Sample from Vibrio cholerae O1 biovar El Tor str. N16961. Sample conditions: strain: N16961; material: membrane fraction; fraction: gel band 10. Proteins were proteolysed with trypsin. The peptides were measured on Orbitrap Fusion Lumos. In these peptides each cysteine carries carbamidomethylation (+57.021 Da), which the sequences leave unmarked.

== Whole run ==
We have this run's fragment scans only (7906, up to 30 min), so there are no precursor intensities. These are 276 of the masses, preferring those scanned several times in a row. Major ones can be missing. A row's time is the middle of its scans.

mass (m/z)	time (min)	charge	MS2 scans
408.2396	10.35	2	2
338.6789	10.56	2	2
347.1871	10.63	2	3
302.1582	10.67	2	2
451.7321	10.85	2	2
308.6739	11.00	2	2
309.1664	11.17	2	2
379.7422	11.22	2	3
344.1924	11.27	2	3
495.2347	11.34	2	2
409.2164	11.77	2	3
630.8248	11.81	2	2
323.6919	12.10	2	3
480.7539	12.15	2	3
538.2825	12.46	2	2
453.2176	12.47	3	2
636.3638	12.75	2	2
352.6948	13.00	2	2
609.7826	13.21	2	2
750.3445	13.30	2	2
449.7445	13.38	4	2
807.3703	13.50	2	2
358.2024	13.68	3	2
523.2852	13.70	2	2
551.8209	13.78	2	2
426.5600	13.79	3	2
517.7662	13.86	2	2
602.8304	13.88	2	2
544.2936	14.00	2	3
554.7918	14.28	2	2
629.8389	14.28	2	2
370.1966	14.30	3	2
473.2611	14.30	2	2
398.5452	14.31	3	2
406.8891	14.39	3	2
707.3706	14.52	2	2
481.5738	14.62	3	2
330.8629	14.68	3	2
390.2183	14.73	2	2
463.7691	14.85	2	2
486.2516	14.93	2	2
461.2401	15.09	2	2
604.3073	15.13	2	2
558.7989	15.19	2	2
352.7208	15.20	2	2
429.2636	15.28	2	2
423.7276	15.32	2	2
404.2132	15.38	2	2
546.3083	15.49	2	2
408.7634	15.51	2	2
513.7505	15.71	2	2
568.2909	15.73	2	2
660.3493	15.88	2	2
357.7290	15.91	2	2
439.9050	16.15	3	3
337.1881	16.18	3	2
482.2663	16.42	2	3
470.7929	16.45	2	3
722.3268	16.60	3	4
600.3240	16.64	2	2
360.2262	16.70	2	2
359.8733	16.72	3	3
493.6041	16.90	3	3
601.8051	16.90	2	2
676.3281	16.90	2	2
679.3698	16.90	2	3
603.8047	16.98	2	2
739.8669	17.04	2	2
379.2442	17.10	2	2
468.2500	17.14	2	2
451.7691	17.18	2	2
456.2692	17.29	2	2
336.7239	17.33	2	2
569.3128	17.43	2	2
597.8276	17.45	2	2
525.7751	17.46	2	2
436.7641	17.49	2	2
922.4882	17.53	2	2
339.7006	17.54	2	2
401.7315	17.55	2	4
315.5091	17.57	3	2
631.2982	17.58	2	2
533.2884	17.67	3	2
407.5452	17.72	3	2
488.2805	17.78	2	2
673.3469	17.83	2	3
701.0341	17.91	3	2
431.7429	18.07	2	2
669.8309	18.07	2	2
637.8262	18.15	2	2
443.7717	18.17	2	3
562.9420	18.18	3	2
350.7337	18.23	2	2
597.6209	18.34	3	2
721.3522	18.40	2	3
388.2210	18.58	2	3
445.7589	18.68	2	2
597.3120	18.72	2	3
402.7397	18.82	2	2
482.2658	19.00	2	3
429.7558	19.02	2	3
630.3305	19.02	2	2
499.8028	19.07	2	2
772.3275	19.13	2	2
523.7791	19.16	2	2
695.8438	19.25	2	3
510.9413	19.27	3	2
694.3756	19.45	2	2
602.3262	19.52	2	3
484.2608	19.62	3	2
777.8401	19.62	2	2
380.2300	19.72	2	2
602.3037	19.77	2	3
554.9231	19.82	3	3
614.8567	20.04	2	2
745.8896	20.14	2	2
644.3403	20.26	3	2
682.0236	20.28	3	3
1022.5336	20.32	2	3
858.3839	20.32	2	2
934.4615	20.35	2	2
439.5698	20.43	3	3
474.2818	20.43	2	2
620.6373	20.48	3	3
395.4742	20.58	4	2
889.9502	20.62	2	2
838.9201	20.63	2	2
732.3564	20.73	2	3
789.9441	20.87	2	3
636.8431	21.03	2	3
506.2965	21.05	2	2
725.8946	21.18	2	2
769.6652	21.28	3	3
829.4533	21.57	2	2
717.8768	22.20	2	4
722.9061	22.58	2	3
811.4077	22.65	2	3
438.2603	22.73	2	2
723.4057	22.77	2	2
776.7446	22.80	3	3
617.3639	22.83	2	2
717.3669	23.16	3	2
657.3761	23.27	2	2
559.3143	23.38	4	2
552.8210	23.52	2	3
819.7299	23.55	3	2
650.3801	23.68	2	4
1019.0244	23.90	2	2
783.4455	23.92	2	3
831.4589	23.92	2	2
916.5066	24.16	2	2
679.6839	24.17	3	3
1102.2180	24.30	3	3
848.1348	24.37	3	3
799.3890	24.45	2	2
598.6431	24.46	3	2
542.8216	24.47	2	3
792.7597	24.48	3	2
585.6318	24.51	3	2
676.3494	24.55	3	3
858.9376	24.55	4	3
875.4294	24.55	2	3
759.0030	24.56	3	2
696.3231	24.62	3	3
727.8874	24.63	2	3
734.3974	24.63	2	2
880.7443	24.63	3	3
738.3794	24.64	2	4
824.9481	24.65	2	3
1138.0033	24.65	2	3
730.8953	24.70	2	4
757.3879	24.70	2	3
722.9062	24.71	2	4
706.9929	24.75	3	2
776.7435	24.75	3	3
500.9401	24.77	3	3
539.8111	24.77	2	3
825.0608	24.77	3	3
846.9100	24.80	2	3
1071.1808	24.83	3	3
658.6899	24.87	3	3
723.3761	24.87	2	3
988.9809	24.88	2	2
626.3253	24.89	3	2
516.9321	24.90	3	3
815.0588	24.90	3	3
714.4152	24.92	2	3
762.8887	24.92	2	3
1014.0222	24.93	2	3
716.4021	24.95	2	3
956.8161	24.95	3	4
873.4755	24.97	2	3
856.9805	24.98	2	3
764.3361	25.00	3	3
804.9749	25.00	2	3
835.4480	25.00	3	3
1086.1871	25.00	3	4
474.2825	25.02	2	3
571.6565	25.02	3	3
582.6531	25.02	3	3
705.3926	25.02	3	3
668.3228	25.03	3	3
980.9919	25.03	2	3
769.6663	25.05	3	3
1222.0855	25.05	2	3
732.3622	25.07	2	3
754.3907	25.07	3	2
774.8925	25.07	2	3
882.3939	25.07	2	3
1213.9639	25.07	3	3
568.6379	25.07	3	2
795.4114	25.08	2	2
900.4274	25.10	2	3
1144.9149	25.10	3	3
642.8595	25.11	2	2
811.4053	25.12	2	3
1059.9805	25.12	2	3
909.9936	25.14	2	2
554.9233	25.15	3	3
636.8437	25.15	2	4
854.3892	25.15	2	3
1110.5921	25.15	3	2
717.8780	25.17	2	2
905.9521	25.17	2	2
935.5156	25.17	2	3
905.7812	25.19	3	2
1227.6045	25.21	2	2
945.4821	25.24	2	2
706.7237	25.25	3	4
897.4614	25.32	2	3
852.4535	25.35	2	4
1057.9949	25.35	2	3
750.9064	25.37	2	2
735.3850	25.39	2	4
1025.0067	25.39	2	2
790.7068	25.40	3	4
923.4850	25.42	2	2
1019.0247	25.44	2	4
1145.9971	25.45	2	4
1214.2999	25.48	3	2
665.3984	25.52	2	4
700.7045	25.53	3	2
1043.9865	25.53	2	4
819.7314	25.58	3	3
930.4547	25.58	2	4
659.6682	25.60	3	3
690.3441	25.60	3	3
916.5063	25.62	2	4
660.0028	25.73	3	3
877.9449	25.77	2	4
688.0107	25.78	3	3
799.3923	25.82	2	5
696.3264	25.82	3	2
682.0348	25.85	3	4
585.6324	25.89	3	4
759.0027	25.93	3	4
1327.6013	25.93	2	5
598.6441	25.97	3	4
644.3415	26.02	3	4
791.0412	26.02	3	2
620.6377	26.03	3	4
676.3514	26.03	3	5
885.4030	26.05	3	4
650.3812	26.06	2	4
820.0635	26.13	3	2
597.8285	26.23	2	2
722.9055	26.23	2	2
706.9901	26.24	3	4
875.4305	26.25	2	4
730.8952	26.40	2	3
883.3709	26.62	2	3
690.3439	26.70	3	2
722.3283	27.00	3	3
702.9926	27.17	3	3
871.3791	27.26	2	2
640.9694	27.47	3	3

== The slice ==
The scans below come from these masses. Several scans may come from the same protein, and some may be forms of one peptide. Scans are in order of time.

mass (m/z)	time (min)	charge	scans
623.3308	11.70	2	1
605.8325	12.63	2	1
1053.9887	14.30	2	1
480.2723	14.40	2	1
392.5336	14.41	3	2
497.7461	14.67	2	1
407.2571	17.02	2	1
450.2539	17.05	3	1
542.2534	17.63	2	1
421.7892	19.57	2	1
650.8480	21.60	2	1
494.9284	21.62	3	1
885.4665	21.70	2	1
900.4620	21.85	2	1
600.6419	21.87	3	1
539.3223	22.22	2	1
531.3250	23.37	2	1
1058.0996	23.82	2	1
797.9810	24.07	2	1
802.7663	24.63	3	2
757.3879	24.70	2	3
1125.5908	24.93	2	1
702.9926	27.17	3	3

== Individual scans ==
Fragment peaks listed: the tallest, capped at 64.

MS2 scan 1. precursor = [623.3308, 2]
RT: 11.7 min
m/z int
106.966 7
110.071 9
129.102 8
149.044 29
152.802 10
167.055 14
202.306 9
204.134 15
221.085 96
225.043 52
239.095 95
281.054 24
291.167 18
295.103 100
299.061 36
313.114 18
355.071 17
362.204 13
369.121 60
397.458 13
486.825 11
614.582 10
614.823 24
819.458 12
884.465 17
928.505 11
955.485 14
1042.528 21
Best match: RLESGAQAAASGK (very likely)
From: Acetyltransferase component of pyruvate dehydrogenase complex (VC_2413, Q9KPF5)
Annotation:
ion	m/z
precursor-NH3++	614.82
b11+	1042.53
y3+	291.17
b9+	884.47
y2+	204.13
b10+	955.49
y4+	362.20
y1-H2O+	129.10

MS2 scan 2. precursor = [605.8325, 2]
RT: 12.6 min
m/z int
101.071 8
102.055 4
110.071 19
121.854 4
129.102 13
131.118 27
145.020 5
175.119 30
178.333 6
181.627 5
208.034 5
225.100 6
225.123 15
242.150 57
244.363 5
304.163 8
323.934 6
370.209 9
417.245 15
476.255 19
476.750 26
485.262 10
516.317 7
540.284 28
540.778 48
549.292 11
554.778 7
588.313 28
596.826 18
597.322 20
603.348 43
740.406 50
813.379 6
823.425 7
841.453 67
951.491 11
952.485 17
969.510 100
Best match: LQQTHSVIER (near certain)
From: Uncharacterized protein (VC_1646, Q9KRJ4)
Annotation:
ion	m/z
y8+	969.51
y7+	841.45
b2+	242.15
y6+	740.41
y9-NH3++	540.78
y5+	603.35
y1+	175.12
y9-H2O++	540.28
y8-NH3++	476.75
precursor-NH3++	597.32
y8-H2O++	476.26
imm. H	110.07
precursor-H2O++	596.83
y8-NH3+	952.49
y3+	417.25
b2-NH3+	225.12
y9++	549.29
y8-H2O+	951.49
y8++	485.26
b3+	370.21
y2+	304.16
imm. Q	101.07
y4+	516.32
int(HS)	225.10
imm. E	102.06

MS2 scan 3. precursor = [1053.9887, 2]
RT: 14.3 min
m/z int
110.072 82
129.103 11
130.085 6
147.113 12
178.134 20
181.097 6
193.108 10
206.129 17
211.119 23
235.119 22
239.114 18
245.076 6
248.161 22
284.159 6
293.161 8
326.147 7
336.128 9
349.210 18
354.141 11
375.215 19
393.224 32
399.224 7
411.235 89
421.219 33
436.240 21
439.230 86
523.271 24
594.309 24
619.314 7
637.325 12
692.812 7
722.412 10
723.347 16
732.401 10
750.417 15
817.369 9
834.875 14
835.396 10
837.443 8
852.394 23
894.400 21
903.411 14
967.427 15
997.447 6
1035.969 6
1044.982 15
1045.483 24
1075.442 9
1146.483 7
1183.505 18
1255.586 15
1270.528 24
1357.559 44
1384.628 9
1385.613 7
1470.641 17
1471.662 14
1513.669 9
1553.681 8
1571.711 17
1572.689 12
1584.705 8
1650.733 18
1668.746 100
Best match: LSTHPTLSSSEDEEASSTTK (near certain)
From: RNA-binding protein (VC_0159, Q9KVI6)
Annotation:
ion	m/z
y16+	1668.75
a4+	411.24
b4+	439.23
imm. H	110.07
y13+	1357.56
b4-H2O+	421.22
precursor-NH3++	1045.48
y12+	1270.53
y5+	523.27
y6+	594.31
int(TH-CO)	211.12
y8+	852.39
int(HP)	235.12
y2+	248.16
y17-H2O++	894.40
y4+	436.24
y3+	349.21
y16-H2O+	1650.73
int(TH)	239.11
y11+	1183.51
y14+	1470.64
y15+	1571.71
y7+	723.35
precursor-H2O++	1044.98
b12+	1255.59
b7+	750.42
y9+	967.43
y16++	834.88
y17++	903.41
y1+	147.11
b6+	637.33
y1-H2O+	129.10
b7-H2O+	732.40
b14+	1513.67
b13+	1384.63
y15-H2O+	1553.68
b15+	1584.71
b8+	837.44
b13++	692.81
int(STH)	326.15
b6-H2O+	619.31
int(PTLS)	399.22
int(ED)	245.08
y1-NH3+	130.09
y19++	997.45
b3-H2O+	284.16

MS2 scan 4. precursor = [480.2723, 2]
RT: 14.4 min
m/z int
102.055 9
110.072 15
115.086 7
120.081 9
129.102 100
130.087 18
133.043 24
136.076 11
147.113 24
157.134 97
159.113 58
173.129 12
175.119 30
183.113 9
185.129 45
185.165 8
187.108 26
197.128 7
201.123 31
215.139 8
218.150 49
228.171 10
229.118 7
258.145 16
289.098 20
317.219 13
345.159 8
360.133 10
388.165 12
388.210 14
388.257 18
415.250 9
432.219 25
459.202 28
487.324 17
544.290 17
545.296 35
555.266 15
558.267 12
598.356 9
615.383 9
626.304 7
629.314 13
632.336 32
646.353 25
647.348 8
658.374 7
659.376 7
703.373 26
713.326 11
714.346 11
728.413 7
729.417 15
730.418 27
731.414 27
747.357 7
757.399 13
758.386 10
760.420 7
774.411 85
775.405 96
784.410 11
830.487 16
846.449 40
Best match: LACQVAVKA (near certain)
From: Na(+)-translocating NADH-quinone reductase subunit F (nqrF, Q9X4Q8)
Annotation:
ion	m/z
a2+	157.13
y2+	218.15
b2+	185.13
y8+	846.45
y2-NH3+	201.12
int(ACQV)	459.20
imm. C(cam)	133.04
y4+	388.26
y5+	487.32
y7++	388.21
y3+	317.22
int(CQV)	388.17
int(ACQ)	360.13
y7-NH3+	758.39
y6-NH3+	598.36
y6+	615.38
b3+	345.16

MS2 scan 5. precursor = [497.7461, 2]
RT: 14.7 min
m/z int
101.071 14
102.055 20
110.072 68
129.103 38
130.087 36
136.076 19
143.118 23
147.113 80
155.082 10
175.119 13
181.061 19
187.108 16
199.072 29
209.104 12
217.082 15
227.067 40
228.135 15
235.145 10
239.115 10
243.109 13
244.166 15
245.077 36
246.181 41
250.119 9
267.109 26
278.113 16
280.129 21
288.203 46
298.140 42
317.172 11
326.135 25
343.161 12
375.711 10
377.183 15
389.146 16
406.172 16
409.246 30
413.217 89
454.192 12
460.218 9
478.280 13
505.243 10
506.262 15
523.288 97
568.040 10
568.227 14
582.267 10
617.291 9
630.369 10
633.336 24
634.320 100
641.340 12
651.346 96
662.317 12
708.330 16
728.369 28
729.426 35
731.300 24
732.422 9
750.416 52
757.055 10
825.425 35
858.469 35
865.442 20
Best match: EDVQNYVK (near certain)
From: Acetyltransferase component of pyruvate dehydrogenase complex (VC_2413, Q9KPF5)
Annotation:
ion	m/z
y5-NH3+	634.32
y4+	523.29
y5+	651.35
y1+	147.11
y6+	750.42
y2+	246.18
b2-H2O+	227.07
y1-H2O+	129.10
y1-NH3+	130.09
b2+	245.08
y3+	409.25
b3-H2O+	326.14
b6-H2O+	731.30
a1+	102.06
y7+	865.44
imm. Y	136.08
int(QNY)	406.17
int(NY)	278.11
int(NYV)	377.18
int(VQ)	228.14
a2+	217.08
y4-NH3+	506.26
imm. Q	101.07
int(QN)	243.11
b4-H2O+	454.19
int(DVQ)	343.16
int(VQNY)	505.24
y6++	375.71
int(NY-CO)	250.12
Further peaks fit a co-eluting peptide: GLPSYPHPK, charge 2, m/z 498.27; its peaks: y2+ 244.17, y4+ 478.28, y5+ 641.34, y6+ 728.37, y7+ 825.43

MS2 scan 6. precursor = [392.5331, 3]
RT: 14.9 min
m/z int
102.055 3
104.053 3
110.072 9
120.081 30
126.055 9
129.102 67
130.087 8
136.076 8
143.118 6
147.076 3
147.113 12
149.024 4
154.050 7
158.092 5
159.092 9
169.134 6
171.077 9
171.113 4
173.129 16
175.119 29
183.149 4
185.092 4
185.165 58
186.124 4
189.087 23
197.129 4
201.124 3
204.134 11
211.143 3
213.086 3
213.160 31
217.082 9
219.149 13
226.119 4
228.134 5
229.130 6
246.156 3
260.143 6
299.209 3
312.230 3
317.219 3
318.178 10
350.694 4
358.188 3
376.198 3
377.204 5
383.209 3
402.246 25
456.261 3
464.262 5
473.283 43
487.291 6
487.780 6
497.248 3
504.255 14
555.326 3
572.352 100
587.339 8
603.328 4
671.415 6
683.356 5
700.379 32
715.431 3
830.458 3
Best match: SEMKPVWNGK (near certain)
From: Acetyltransferase component of pyruvate dehydrogenase complex (VC_2413, Q9KPF5)
Annotation:
ion	m/z
y1-H2O+	129.10
y6+	700.38
a2+	189.09
y4+	504.26
y1+	147.11
y2+	204.13
y3+	318.18
b2+	217.08
imm. W	159.09
y1-NH3+	130.09
y6-NH3+	683.36
y6++	350.69
y2-H2O+	186.12
y5+	603.33
imm. M	104.05
imm. E	102.06

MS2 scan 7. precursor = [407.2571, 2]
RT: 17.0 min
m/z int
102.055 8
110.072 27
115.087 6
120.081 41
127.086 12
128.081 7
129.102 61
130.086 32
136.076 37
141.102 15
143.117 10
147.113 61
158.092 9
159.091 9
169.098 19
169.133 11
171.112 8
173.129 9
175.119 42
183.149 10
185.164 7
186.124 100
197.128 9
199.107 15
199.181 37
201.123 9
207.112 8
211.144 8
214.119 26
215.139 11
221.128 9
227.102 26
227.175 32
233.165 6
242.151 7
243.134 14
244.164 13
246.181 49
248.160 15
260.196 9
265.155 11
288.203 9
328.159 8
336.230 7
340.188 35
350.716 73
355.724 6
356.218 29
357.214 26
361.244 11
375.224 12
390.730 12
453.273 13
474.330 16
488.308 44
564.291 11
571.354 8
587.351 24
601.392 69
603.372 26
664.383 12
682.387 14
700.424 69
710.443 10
Best match: IPEIITK (near certain)
From: Chemotaxis protein CheW (VC_1402, Q9KS58)
Annotation:
ion	m/z
y6++	350.72
y6+	700.42
y1-H2O+	129.10
y1+	147.11
b3+	340.19
y1-NH3+	130.09
int(EII)	356.22
y5+	603.37
y4+	474.33
y2+	248.16
b4+	453.27
y3+	361.24
a2+	183.15
b2+	211.14
imm. E	102.06

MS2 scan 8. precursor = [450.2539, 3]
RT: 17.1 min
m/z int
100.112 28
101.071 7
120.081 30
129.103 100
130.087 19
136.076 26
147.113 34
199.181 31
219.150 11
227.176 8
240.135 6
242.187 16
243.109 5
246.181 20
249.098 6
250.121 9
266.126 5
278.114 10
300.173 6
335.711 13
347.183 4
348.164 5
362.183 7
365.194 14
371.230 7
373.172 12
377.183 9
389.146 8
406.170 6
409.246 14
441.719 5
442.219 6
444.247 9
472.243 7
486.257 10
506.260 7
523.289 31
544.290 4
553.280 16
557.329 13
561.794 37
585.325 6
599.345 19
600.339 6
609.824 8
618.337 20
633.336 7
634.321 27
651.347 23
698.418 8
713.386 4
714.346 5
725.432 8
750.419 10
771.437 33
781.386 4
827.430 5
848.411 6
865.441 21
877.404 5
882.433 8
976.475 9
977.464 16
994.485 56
Relative to scan 5, the neutral mass is about 354.26 Da heavier. The peaks in common include that scan's y1+, y2+, y3+, y4+, y5+, y6+ and y7+. Moved by the same mass: scan 5's b2+ to 599.35 (b5+ here).
Best match: ILKEDVQNYVK (near certain)
From: Acetyltransferase component of pyruvate dehydrogenase complex (VC_2413, Q9KPF5)
Annotation:
ion	m/z
y1-H2O+	129.10
y8+	994.49
y9++	561.79
y1+	147.11
a2+	199.18
y4+	523.29
y5-NH3+	634.32
imm. Y	136.08
y5+	651.35
y7+	865.44
y10++	618.34
y2+	246.18
y1-NH3+	130.09
b5+	599.35
y8-NH3+	977.46
y9-NH3++	553.28
int(LK)	242.19
y3+	409.25
int(KED)	373.17
int(LKED)	486.26
int(NY)	278.11
y6+	750.42
precursor-H2O+++	444.25
y8-H2O+	976.48
int(NY-CO)	250.12
int(NYV)	377.18
y10-NH3++	609.82
b2+	227.18
int(LKE)	371.23
int(KEDV)	472.24
imm. Q	101.07
y4-NH3+	506.26
y7-NH3+	848.41
int(QNY)	406.17
b5++	300.17
int(QN)	243.11

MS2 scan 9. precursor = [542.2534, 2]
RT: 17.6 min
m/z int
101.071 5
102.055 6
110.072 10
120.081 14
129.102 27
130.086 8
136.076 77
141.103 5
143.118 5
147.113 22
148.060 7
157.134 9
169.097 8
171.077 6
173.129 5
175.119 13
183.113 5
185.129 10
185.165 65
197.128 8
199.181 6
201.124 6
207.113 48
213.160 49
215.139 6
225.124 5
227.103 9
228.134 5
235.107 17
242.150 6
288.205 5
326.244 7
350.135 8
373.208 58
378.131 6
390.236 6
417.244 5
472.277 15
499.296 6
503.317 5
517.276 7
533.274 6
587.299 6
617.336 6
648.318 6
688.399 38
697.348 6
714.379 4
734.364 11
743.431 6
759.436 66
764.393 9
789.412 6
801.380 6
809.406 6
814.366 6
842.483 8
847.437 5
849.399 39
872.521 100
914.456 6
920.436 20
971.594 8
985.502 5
Best match: YADFDVPEK (near certain)
From: Na(+)-translocating NADH-quinone reductase subunit F (nqrF, Q9X4Q8)
Annotation:
ion	m/z
imm. Y	136.08
y3+	373.21
a2+	207.11
y7+	849.40
y1-H2O+	129.10
y1+	147.11
y8+	920.44
b2+	235.11
y4+	472.28
imm. F	120.08
y1-NH3+	130.09
b3+	350.14
int(DFD)	378.13
y5+	587.30
imm. E	102.06
Further peaks fit a co-eluting peptide: IVIAGQITAAK, charge 2, m/z 542.84; its peaks: b2+ 213.16, b3+ 326.24, y4+ 390.24, y5+ 503.32, y7+ 688.40, y8+ 759.44, y9+ 872.52, y10+ 971.59

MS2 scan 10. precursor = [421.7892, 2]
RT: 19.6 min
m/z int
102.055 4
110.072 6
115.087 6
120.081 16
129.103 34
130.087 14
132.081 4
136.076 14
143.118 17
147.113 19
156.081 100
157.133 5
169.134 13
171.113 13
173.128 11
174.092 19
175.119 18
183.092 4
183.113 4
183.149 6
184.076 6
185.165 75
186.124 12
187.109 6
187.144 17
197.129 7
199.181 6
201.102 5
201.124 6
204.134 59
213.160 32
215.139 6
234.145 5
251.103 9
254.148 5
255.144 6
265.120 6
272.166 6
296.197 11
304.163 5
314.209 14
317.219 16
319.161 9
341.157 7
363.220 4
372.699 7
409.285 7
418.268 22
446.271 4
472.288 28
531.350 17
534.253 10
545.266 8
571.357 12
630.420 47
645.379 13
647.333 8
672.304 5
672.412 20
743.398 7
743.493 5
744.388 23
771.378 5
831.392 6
Best match: VIVITIGK (near certain)
From: Chemotaxis protein CheW (VC_1402, Q9KS58)
Annotation:
ion	m/z
a2+	185.17
y2+	204.13
y6+	630.42
y1-H2O+	129.10
b2+	213.16
y4+	418.27
y1+	147.11
y5+	531.35
y3+	317.22
int(VIT)	314.21
y1-NH3+	130.09
y2-H2O+	186.12
int(VIT-H2O)	296.20
y2-NH3+	187.11
y4-NH3++	201.12

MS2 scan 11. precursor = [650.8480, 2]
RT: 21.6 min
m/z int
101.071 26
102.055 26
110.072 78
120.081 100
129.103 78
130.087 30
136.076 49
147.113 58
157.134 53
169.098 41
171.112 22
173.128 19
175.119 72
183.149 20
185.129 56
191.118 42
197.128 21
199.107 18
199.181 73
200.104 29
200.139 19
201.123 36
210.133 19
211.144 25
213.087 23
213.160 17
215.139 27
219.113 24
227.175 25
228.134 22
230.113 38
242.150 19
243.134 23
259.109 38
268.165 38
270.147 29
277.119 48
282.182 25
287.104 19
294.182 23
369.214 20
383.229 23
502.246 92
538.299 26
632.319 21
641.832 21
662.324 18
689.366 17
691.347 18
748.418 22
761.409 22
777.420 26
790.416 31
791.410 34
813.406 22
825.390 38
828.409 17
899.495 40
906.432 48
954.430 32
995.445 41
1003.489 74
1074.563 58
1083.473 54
Best match: LAIPDGESVPFR (very likely)
From: Na(+)-translocating NADH-quinone reductase subunit F (nqrF, Q9X4Q8)
Annotation:
ion	m/z
imm. F	120.08
y9++	502.25
y9+	1003.49
y1+	175.12
b2+	185.13
a2+	157.13
y8+	906.43
y7+	791.41
imm. E	102.06
int(AIP)	282.18

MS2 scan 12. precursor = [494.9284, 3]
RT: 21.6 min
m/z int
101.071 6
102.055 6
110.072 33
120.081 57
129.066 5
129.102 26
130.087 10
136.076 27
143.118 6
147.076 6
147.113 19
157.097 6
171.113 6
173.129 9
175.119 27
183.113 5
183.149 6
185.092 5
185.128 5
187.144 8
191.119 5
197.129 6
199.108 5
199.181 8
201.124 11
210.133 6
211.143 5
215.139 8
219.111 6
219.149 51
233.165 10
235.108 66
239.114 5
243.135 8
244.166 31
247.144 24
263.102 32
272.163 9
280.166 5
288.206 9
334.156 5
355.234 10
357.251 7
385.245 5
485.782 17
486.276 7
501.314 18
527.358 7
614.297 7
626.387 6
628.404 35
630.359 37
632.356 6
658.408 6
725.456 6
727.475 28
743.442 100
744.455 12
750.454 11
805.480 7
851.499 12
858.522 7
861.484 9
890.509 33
Best match: no confident match

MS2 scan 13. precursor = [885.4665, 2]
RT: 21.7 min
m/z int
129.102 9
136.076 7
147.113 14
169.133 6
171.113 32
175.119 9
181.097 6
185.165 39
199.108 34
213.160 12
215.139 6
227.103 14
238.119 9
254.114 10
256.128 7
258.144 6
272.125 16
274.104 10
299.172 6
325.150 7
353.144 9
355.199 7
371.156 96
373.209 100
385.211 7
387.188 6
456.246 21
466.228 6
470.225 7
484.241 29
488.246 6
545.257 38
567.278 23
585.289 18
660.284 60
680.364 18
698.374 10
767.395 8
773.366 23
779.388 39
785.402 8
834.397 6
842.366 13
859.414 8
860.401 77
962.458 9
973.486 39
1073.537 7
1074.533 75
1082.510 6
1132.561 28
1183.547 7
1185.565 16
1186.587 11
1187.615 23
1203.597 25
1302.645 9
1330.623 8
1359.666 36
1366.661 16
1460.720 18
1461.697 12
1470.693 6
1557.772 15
Best match: LVPTGDITISIN[+0.9840]GDPEK (near certain)
From: Na(+)-translocating NADH-quinone reductase subunit F (nqrF, Q9X4Q8)
Annotation:
ion	m/z
y3+	373.21
int(PTGD)	371.16
y8+	860.40
y10+	1074.53
y6+	660.28
a2+	185.17
y9+	973.49
y15++	779.39
y5+	545.26
y13+	1359.67
int(PT)	199.11
int(PT-CO)	171.11
int(PTGDI)	484.24
y7+	773.37
y11+	1187.62
int(PTGDIT)	585.29
y14+	1460.72
y15+	1557.77
y1+	147.11
int(PE)	227.10
b2+	213.16
int(TGD)	274.10
int(PTG-H2O)	238.12
y12+	1302.65
y1-H2O+	129.10
y4-H2O+	470.23
int(PTG)	256.13
y3-H2O+	355.20
int(TGDI)	387.19
int(IT)	215.14
int(PT-H2O)	181.10
y2-H2O+	258.14

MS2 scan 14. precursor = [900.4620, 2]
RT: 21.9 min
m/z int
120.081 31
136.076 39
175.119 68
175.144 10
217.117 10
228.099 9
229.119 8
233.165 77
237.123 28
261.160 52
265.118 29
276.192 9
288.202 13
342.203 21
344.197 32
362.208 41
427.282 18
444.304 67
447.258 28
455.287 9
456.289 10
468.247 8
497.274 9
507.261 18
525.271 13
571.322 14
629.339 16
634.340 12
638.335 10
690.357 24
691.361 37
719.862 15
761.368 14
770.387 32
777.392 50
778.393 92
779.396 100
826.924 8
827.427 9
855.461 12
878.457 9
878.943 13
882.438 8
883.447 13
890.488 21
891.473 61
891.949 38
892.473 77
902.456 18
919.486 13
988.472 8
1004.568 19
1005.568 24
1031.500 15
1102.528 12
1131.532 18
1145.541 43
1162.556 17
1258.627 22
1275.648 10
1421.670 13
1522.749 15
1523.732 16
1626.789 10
Best match: FITYLNECLSDIRR (near certain)
From: Acetyltransferase component of pyruvate dehydrogenase complex (VC_2413, Q9KPF5)
Annotation:
ion	m/z
a2+	233.17
y1+	175.12
y3+	444.30
b2+	261.16
y9-NH3+	1145.54
b3+	362.21
imm. Y	136.08
precursor-NH3++	891.95
b3-H2O+	344.20
y12++	770.39
imm. F	120.08
int(TY)	265.12
int(TY-CO)	237.12
y10-NH3+	1258.63
b4-H2O+	507.26
y7-NH3+	902.46
y3-NH3+	427.28
y9+	1162.56
y5-NH3+	629.34
y11++	719.86
y8-NH3+	1031.50
b4+	525.27
y7+	919.49
y10+	1275.65
y13++ 13C	827.43
a4+	497.27
int(DI)	229.12
y13++	826.92

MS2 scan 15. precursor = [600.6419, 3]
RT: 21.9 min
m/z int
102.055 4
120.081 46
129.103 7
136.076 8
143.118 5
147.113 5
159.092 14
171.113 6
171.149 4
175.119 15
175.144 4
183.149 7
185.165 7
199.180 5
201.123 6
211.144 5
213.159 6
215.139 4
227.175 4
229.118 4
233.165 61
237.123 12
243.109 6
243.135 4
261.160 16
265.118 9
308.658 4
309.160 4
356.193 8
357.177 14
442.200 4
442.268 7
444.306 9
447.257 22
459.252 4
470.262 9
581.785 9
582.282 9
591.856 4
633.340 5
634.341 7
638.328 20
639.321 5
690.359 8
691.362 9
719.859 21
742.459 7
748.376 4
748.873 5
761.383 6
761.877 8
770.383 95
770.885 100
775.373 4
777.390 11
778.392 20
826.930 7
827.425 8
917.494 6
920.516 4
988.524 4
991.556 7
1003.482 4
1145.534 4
The same neutral mass as scan 14, in a different charge state and at about the same time. The peaks in common include that scan's b2+, y1+, y3+, y11++, y12++ and y13++.
Best match: FITYLNECLSDIRR (near certain)
From: Acetyltransferase component of pyruvate dehydrogenase complex (VC_2413, Q9KPF5)
Annotation:
ion	m/z
y12++ 13C	770.89
y12++	770.38
a2+	233.17
imm. F	120.08
y11++	719.86
y10++	638.33
b2+	261.16
y1+	175.12
int(LNE)	357.18
int(TY-CO)	237.12
y9++ 13C	582.28
y3+	444.31
y9++	581.79
int(TY)	265.12
y12-NH3++	761.88
y13++ 13C	827.43
imm. Y	136.08
y13++	826.93
y12-H2O++	761.38
int(LS)	201.12
int(DI)	229.12
int(IT)	215.14
y9-NH3+	1145.53
imm. E	102.06

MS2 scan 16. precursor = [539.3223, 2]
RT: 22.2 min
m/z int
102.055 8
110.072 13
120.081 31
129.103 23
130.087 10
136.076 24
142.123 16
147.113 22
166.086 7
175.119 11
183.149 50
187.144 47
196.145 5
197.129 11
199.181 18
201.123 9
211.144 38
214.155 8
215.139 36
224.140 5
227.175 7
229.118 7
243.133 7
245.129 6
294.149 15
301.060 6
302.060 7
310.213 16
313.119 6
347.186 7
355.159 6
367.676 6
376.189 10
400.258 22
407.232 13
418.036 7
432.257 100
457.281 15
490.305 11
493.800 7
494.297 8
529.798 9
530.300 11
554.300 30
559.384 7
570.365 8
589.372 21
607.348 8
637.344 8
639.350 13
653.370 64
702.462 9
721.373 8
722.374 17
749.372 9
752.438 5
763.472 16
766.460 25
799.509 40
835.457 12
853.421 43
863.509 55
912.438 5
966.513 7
Best match: ITPLVFIM[+15.9949]K (near certain)
From: Acetyltransferase component of pyruvate dehydrogenase complex (VC_2413, Q9KPF5)
Annotation:
ion	m/z
y7++	432.26
y5+	653.37
y7+	863.51
int(PL-CO)	183.15
a2+	187.14
y7-CH4SO+	799.51
int(PL)	211.14
b2+	215.14
imm. F	120.08
y4+	554.30
y6+	766.46
y1-H2O+	129.10
y7-CH4SO++	400.26
y1+	147.11
y5-CH4SO+	589.37
int(PLV)	310.21
y2+	294.15
int(PLVF)	457.28
y3+	407.23
y4-CH4SO+	490.31
b2-H2O+	197.13
y1-NH3+	130.09
int(PLVFI)	570.37

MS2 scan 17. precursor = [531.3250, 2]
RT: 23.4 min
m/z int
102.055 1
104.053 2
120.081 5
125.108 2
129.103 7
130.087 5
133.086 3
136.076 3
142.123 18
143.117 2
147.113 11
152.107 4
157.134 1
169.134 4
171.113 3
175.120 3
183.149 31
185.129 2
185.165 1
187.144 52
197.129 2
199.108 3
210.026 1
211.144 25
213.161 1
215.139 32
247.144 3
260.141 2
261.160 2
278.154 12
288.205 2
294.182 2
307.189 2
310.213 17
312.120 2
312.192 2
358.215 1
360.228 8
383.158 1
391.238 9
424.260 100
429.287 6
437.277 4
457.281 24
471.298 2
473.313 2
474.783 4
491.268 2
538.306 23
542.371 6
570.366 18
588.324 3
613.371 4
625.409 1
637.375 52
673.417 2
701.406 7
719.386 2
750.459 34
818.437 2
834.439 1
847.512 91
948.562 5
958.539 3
Compared with scan 16, this peptide measures about 15.99 Da lighter. Recurring here: that scan's b2+ and y1+. Moved by the same mass: scan 16's y2+ to 278.15, y3+ to 391.24, y4+ to 538.31, y5+ to 637.38, y6+ to 750.46.
Best match: ITPLVFIMK (near certain)
From: Acetyltransferase component of pyruvate dehydrogenase complex (VC_2413, Q9KPF5)
Annotation:
ion	m/z
y7++	424.26
y7+	847.51
a2+	187.14
y5+	637.38
y6+	750.46
b2+	215.14
int(PL-CO)	183.15
int(PL)	211.14
int(PLVF)	457.28
y4+	538.31
int(PLVFI)	570.37
int(PLV)	310.21
y2+	278.15
y1+	147.11
y3+	391.24
int(LVF)	360.23
y1-H2O+	129.10
int(PLVFIM)	701.41
y8+	948.56
y1-NH3+	130.09
imm. F	120.08
y8++	474.78
int(VF)	247.14
int(TP)	199.11
int(TP-CO)	171.11
int(FI)	261.16
imm. M	104.05
int(VFIM)	491.27
b3+	312.19
y2-H2O+	260.14
int(LVFI)	473.31
b2-H2O+	197.13
b3-H2O+	294.18
int(LV)	213.16
int(LV-CO)	185.17

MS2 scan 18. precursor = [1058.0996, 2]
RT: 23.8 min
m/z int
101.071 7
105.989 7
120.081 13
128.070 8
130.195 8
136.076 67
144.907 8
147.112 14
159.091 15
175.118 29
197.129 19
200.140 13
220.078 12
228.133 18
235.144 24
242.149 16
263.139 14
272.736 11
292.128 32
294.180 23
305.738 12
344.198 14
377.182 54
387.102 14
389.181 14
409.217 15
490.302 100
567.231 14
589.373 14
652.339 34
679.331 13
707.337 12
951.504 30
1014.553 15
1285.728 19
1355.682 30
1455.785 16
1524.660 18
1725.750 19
Best match: YVNIGIAVDTPNGLVVPVFK (very likely)
From: Acetyltransferase component of pyruvate dehydrogenase complex (VC_2413, Q9KPF5)
Annotation:
ion	m/z
y4+	490.30
imm. Y	136.08
b3+	377.18
a2+	235.14
y2+	294.18
y12+	1285.73
int(VP)	197.13
int(NI)	228.13
int(GIA)	242.15
int(PVF)	344.20
b2+	263.14
y1+	147.11
y5+	589.37
int(NI-CO)	200.14
imm. F	120.08
Further peaks fit a co-eluting peptide: AGYVSIDNNDDWLGSVYAR, charge 2, m/z 1057.99; its peaks: y1+ 175.12, b3+ 292.13, y3+ 409.22, y6+ 652.34, y8+ 951.50

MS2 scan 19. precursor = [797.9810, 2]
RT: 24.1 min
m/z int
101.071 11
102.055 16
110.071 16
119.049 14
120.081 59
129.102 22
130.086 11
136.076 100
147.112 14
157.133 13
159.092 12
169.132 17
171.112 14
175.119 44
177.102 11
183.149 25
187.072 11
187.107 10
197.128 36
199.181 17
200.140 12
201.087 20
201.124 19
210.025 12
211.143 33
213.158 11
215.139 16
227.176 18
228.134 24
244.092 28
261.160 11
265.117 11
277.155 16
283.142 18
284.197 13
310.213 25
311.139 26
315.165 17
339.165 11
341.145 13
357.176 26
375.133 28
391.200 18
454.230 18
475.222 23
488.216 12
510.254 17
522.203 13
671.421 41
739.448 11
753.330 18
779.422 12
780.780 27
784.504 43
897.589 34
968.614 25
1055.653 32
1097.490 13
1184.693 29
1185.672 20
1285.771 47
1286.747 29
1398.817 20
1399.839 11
Best match: VPLTESAILGVINLR (near certain)
From: Chemotaxis protein CheW (VC_1402, Q9KS58)
Annotation:
ion	m/z
y12+	1285.77
y1+	175.12
y7+	784.50
y6+	671.42
b2+	197.13
y8+	897.59
y10+	1055.65
y11+	1184.69
b3+	310.21
y9+	968.61
y13+	1398.82
a2+	169.13
imm. E	102.06
int(ILG)	284.20
y14-H2O++	739.45

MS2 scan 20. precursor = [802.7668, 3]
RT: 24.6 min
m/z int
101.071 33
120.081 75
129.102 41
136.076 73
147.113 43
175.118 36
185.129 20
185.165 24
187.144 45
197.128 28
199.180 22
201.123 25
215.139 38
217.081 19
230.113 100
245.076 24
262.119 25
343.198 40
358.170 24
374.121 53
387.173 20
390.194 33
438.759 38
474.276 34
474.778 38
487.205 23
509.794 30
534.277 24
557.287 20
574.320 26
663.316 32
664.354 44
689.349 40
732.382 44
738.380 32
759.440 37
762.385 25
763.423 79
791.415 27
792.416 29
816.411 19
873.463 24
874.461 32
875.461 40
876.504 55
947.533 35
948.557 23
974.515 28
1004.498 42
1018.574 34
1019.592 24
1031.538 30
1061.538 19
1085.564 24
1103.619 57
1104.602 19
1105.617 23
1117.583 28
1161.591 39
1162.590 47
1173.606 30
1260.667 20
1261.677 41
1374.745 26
Best match: RGFGFVVIAASQAQTAIDALNEK (near certain)
From: RNA-binding protein (VC_0159, Q9KVI6)
Annotation:
ion	m/z
int(AAS)	230.11
b7+	763.42
imm. F	120.08
b8+	876.50
b6+	664.35
y1+	147.11
y1-H2O+	129.10
int(IAAS)	343.20
y6+	689.35
b8++	438.76
b9++ 13C	474.78
b9+	947.53
b10+	1018.57
b9++	474.28
y3+	390.19
imm. Q	101.07
b10++	509.79
y11+	1173.61
y9+	974.52
y5+	574.32
int(GFG)	262.12
y8+	873.46
int(AASQ)	358.17
b11+	1105.62
y5-NH3+	557.29

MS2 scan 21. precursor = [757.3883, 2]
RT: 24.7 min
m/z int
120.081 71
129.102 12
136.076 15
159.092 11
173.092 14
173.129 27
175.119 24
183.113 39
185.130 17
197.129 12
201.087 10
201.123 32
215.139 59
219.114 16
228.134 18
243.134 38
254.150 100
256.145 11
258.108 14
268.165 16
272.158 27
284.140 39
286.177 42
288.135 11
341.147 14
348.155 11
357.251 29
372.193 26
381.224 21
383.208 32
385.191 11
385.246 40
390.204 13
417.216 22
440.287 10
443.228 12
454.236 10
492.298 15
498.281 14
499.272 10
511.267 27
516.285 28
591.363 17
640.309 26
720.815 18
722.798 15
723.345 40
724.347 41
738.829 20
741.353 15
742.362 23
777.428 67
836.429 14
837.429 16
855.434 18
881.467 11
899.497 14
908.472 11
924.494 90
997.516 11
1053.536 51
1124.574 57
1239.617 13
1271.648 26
Best match: ELFAEFGEVFAVR (near certain)
From: RNA-binding protein (VC_0159, Q9KVI6)
Annotation:
ion	m/z
y8+	924.49
imm. F	120.08
y7+	777.43
a2+	215.14
y10+	1124.57
y9+	1053.54
b2+	243.13
y11+	1271.65
b3-H2O+	372.19
y1+	175.12
y5+	591.36
y4+	492.30
b3+	390.20
b4-H2O+	443.23
int(FAE)	348.16
y8-NH3++	454.24

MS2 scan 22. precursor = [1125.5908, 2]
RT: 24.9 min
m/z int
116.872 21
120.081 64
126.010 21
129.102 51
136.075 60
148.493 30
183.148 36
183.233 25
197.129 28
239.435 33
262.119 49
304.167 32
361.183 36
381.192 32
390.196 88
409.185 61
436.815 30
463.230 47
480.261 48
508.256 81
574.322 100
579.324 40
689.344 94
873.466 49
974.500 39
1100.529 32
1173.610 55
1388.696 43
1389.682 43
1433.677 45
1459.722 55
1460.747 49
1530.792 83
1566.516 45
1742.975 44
Relative to scan 20, the neutral mass is about 156.11 Da lighter. Recurring here: that scan's y3+, y5+, y6+, y8+, y9+ and y11+.
Best match: GFGFVVIAASQAQTAIDALNEK (near certain)
From: RNA-binding protein (VC_0159, Q9KVI6)
Annotation:
ion	m/z
y5+	574.32
y6+	689.34
y3+	390.20
y15+	1530.79
b5+	508.26
imm. F	120.08
b4+	409.19
y11+	1173.61
y14+	1459.72
y1-H2O+	129.10
y8+	873.47
b3+	262.12
a5+	480.26
y13+	1388.70
y9+	974.50
a4+	381.19
int(GFV)	304.17

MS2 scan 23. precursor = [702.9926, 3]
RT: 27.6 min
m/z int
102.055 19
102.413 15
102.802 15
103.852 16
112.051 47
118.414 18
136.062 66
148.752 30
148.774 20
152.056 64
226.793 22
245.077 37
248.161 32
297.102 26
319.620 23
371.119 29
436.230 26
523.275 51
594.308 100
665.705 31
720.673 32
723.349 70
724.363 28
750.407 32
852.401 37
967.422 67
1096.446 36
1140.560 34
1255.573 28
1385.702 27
Same neutral mass as scan 3, at another charge, but 13 min later. Recurring here: scan 3's b7+, b12+, y2+, y5+, y6+, y7+, y8+ and y9+.
Best match: LSTHPTLSSSEDEEASSTTK (very likely)
From: RNA-binding protein (VC_0159, Q9KVI6)
Annotation:
ion	m/z
y6+	594.31
y7+	723.35
y9+	967.42
y5+	523.28
y8+	852.40
int(ED)	245.08
y10+	1096.45
b11+	1140.56
b7+	750.41
y2+	248.16
b12+	1255.57
imm. E	102.06

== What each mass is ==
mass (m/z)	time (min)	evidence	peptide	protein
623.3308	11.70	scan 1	RLESGAQAAASGK	Acetyltransferase component of pyruvate dehydrogenase complex (Q9KPF5)
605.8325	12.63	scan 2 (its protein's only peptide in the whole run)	LQQTHSVIER	Uncharacterized protein (Q9KRJ4) (rests on one peptide)
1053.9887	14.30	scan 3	LSTHPTLSSSEDEEASSTTK	RNA-binding protein (Q9KVI6)
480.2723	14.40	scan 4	LACQVAVKA	nqrF
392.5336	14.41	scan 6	SEMKPVWNGK	Acetyltransferase component of pyruvate dehydrogenase complex (Q9KPF5)
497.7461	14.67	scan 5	EDVQNYVK	Acetyltransferase component of pyruvate dehydrogenase complex (Q9KPF5)
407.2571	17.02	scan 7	IPEIITK	Chemotaxis protein CheW (Q9KS58)
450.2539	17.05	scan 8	ILKEDVQNYVK	Acetyltransferase component of pyruvate dehydrogenase complex (Q9KPF5)
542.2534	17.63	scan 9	YADFDVPEK	nqrF
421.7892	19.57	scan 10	VIVITIGK	Chemotaxis protein CheW (Q9KS58)
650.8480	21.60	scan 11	LAIPDGESVPFR	nqrF
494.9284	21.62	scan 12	unassigned	-
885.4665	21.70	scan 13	LVPTGDITISIN[+0.9840]GDPEK	nqrF
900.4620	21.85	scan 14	FITYLNECLSDIRR	Acetyltransferase component of pyruvate dehydrogenase complex (Q9KPF5)
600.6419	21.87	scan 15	FITYLNECLSDIRR	Acetyltransferase component of pyruvate dehydrogenase complex (Q9KPF5)
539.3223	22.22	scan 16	ITPLVFIM[+15.9949]K	Acetyltransferase component of pyruvate dehydrogenase complex (Q9KPF5)
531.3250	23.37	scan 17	ITPLVFIMK	Acetyltransferase component of pyruvate dehydrogenase complex (Q9KPF5)
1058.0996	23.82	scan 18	YVNIGIAVDTPNGLVVPVFK	Acetyltransferase component of pyruvate dehydrogenase complex (Q9KPF5)
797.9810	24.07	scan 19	VPLTESAILGVINLR	Chemotaxis protein CheW (Q9KS58)
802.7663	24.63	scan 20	RGFGFVVIAASQAQTAIDALNEK	RNA-binding protein (Q9KVI6)
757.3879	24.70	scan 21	ELFAEFGEVFAVR	RNA-binding protein (Q9KVI6)
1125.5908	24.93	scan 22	GFGFVVIAASQAQTAIDALNEK	RNA-binding protein (Q9KVI6)
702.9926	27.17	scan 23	LSTHPTLSSSEDEEASSTTK	RNA-binding protein (Q9KVI6)

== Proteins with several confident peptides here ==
- Scans 1, 5, 6, 8, 14, 15, 16, 17 and 18: 7 peptides of Acetyltransferase component of pyruvate dehydrogenase complex (VC_2413, Q9KPF5). These scans cover residues 356-366, 371-383, 462-470, 498-517, 583-592 and 619-632 of its 635 residues.
- Scans 3, 20, 21, 22 and 23: 4 peptides of RNA-binding protein (VC_0159, Q9KVI6). These scans cover residues 45-64, 82-94 and 105-127 of its 152 residues.
- Scans 4, 9, 11 and 13: 4 peptides of Na(+)-translocating NADH-quinone reductase subunit F (nqrF, Q9X4Q8). These scans cover residues 29-45, 109-117, 152-163 and 179-187 of its 408 residues.
- Scans 7, 10 and 19: 3 peptides of Chemotaxis protein CheW (VC_1402, Q9KS58). These scans cover residues 89-96 and 216-237 of its 520 residues.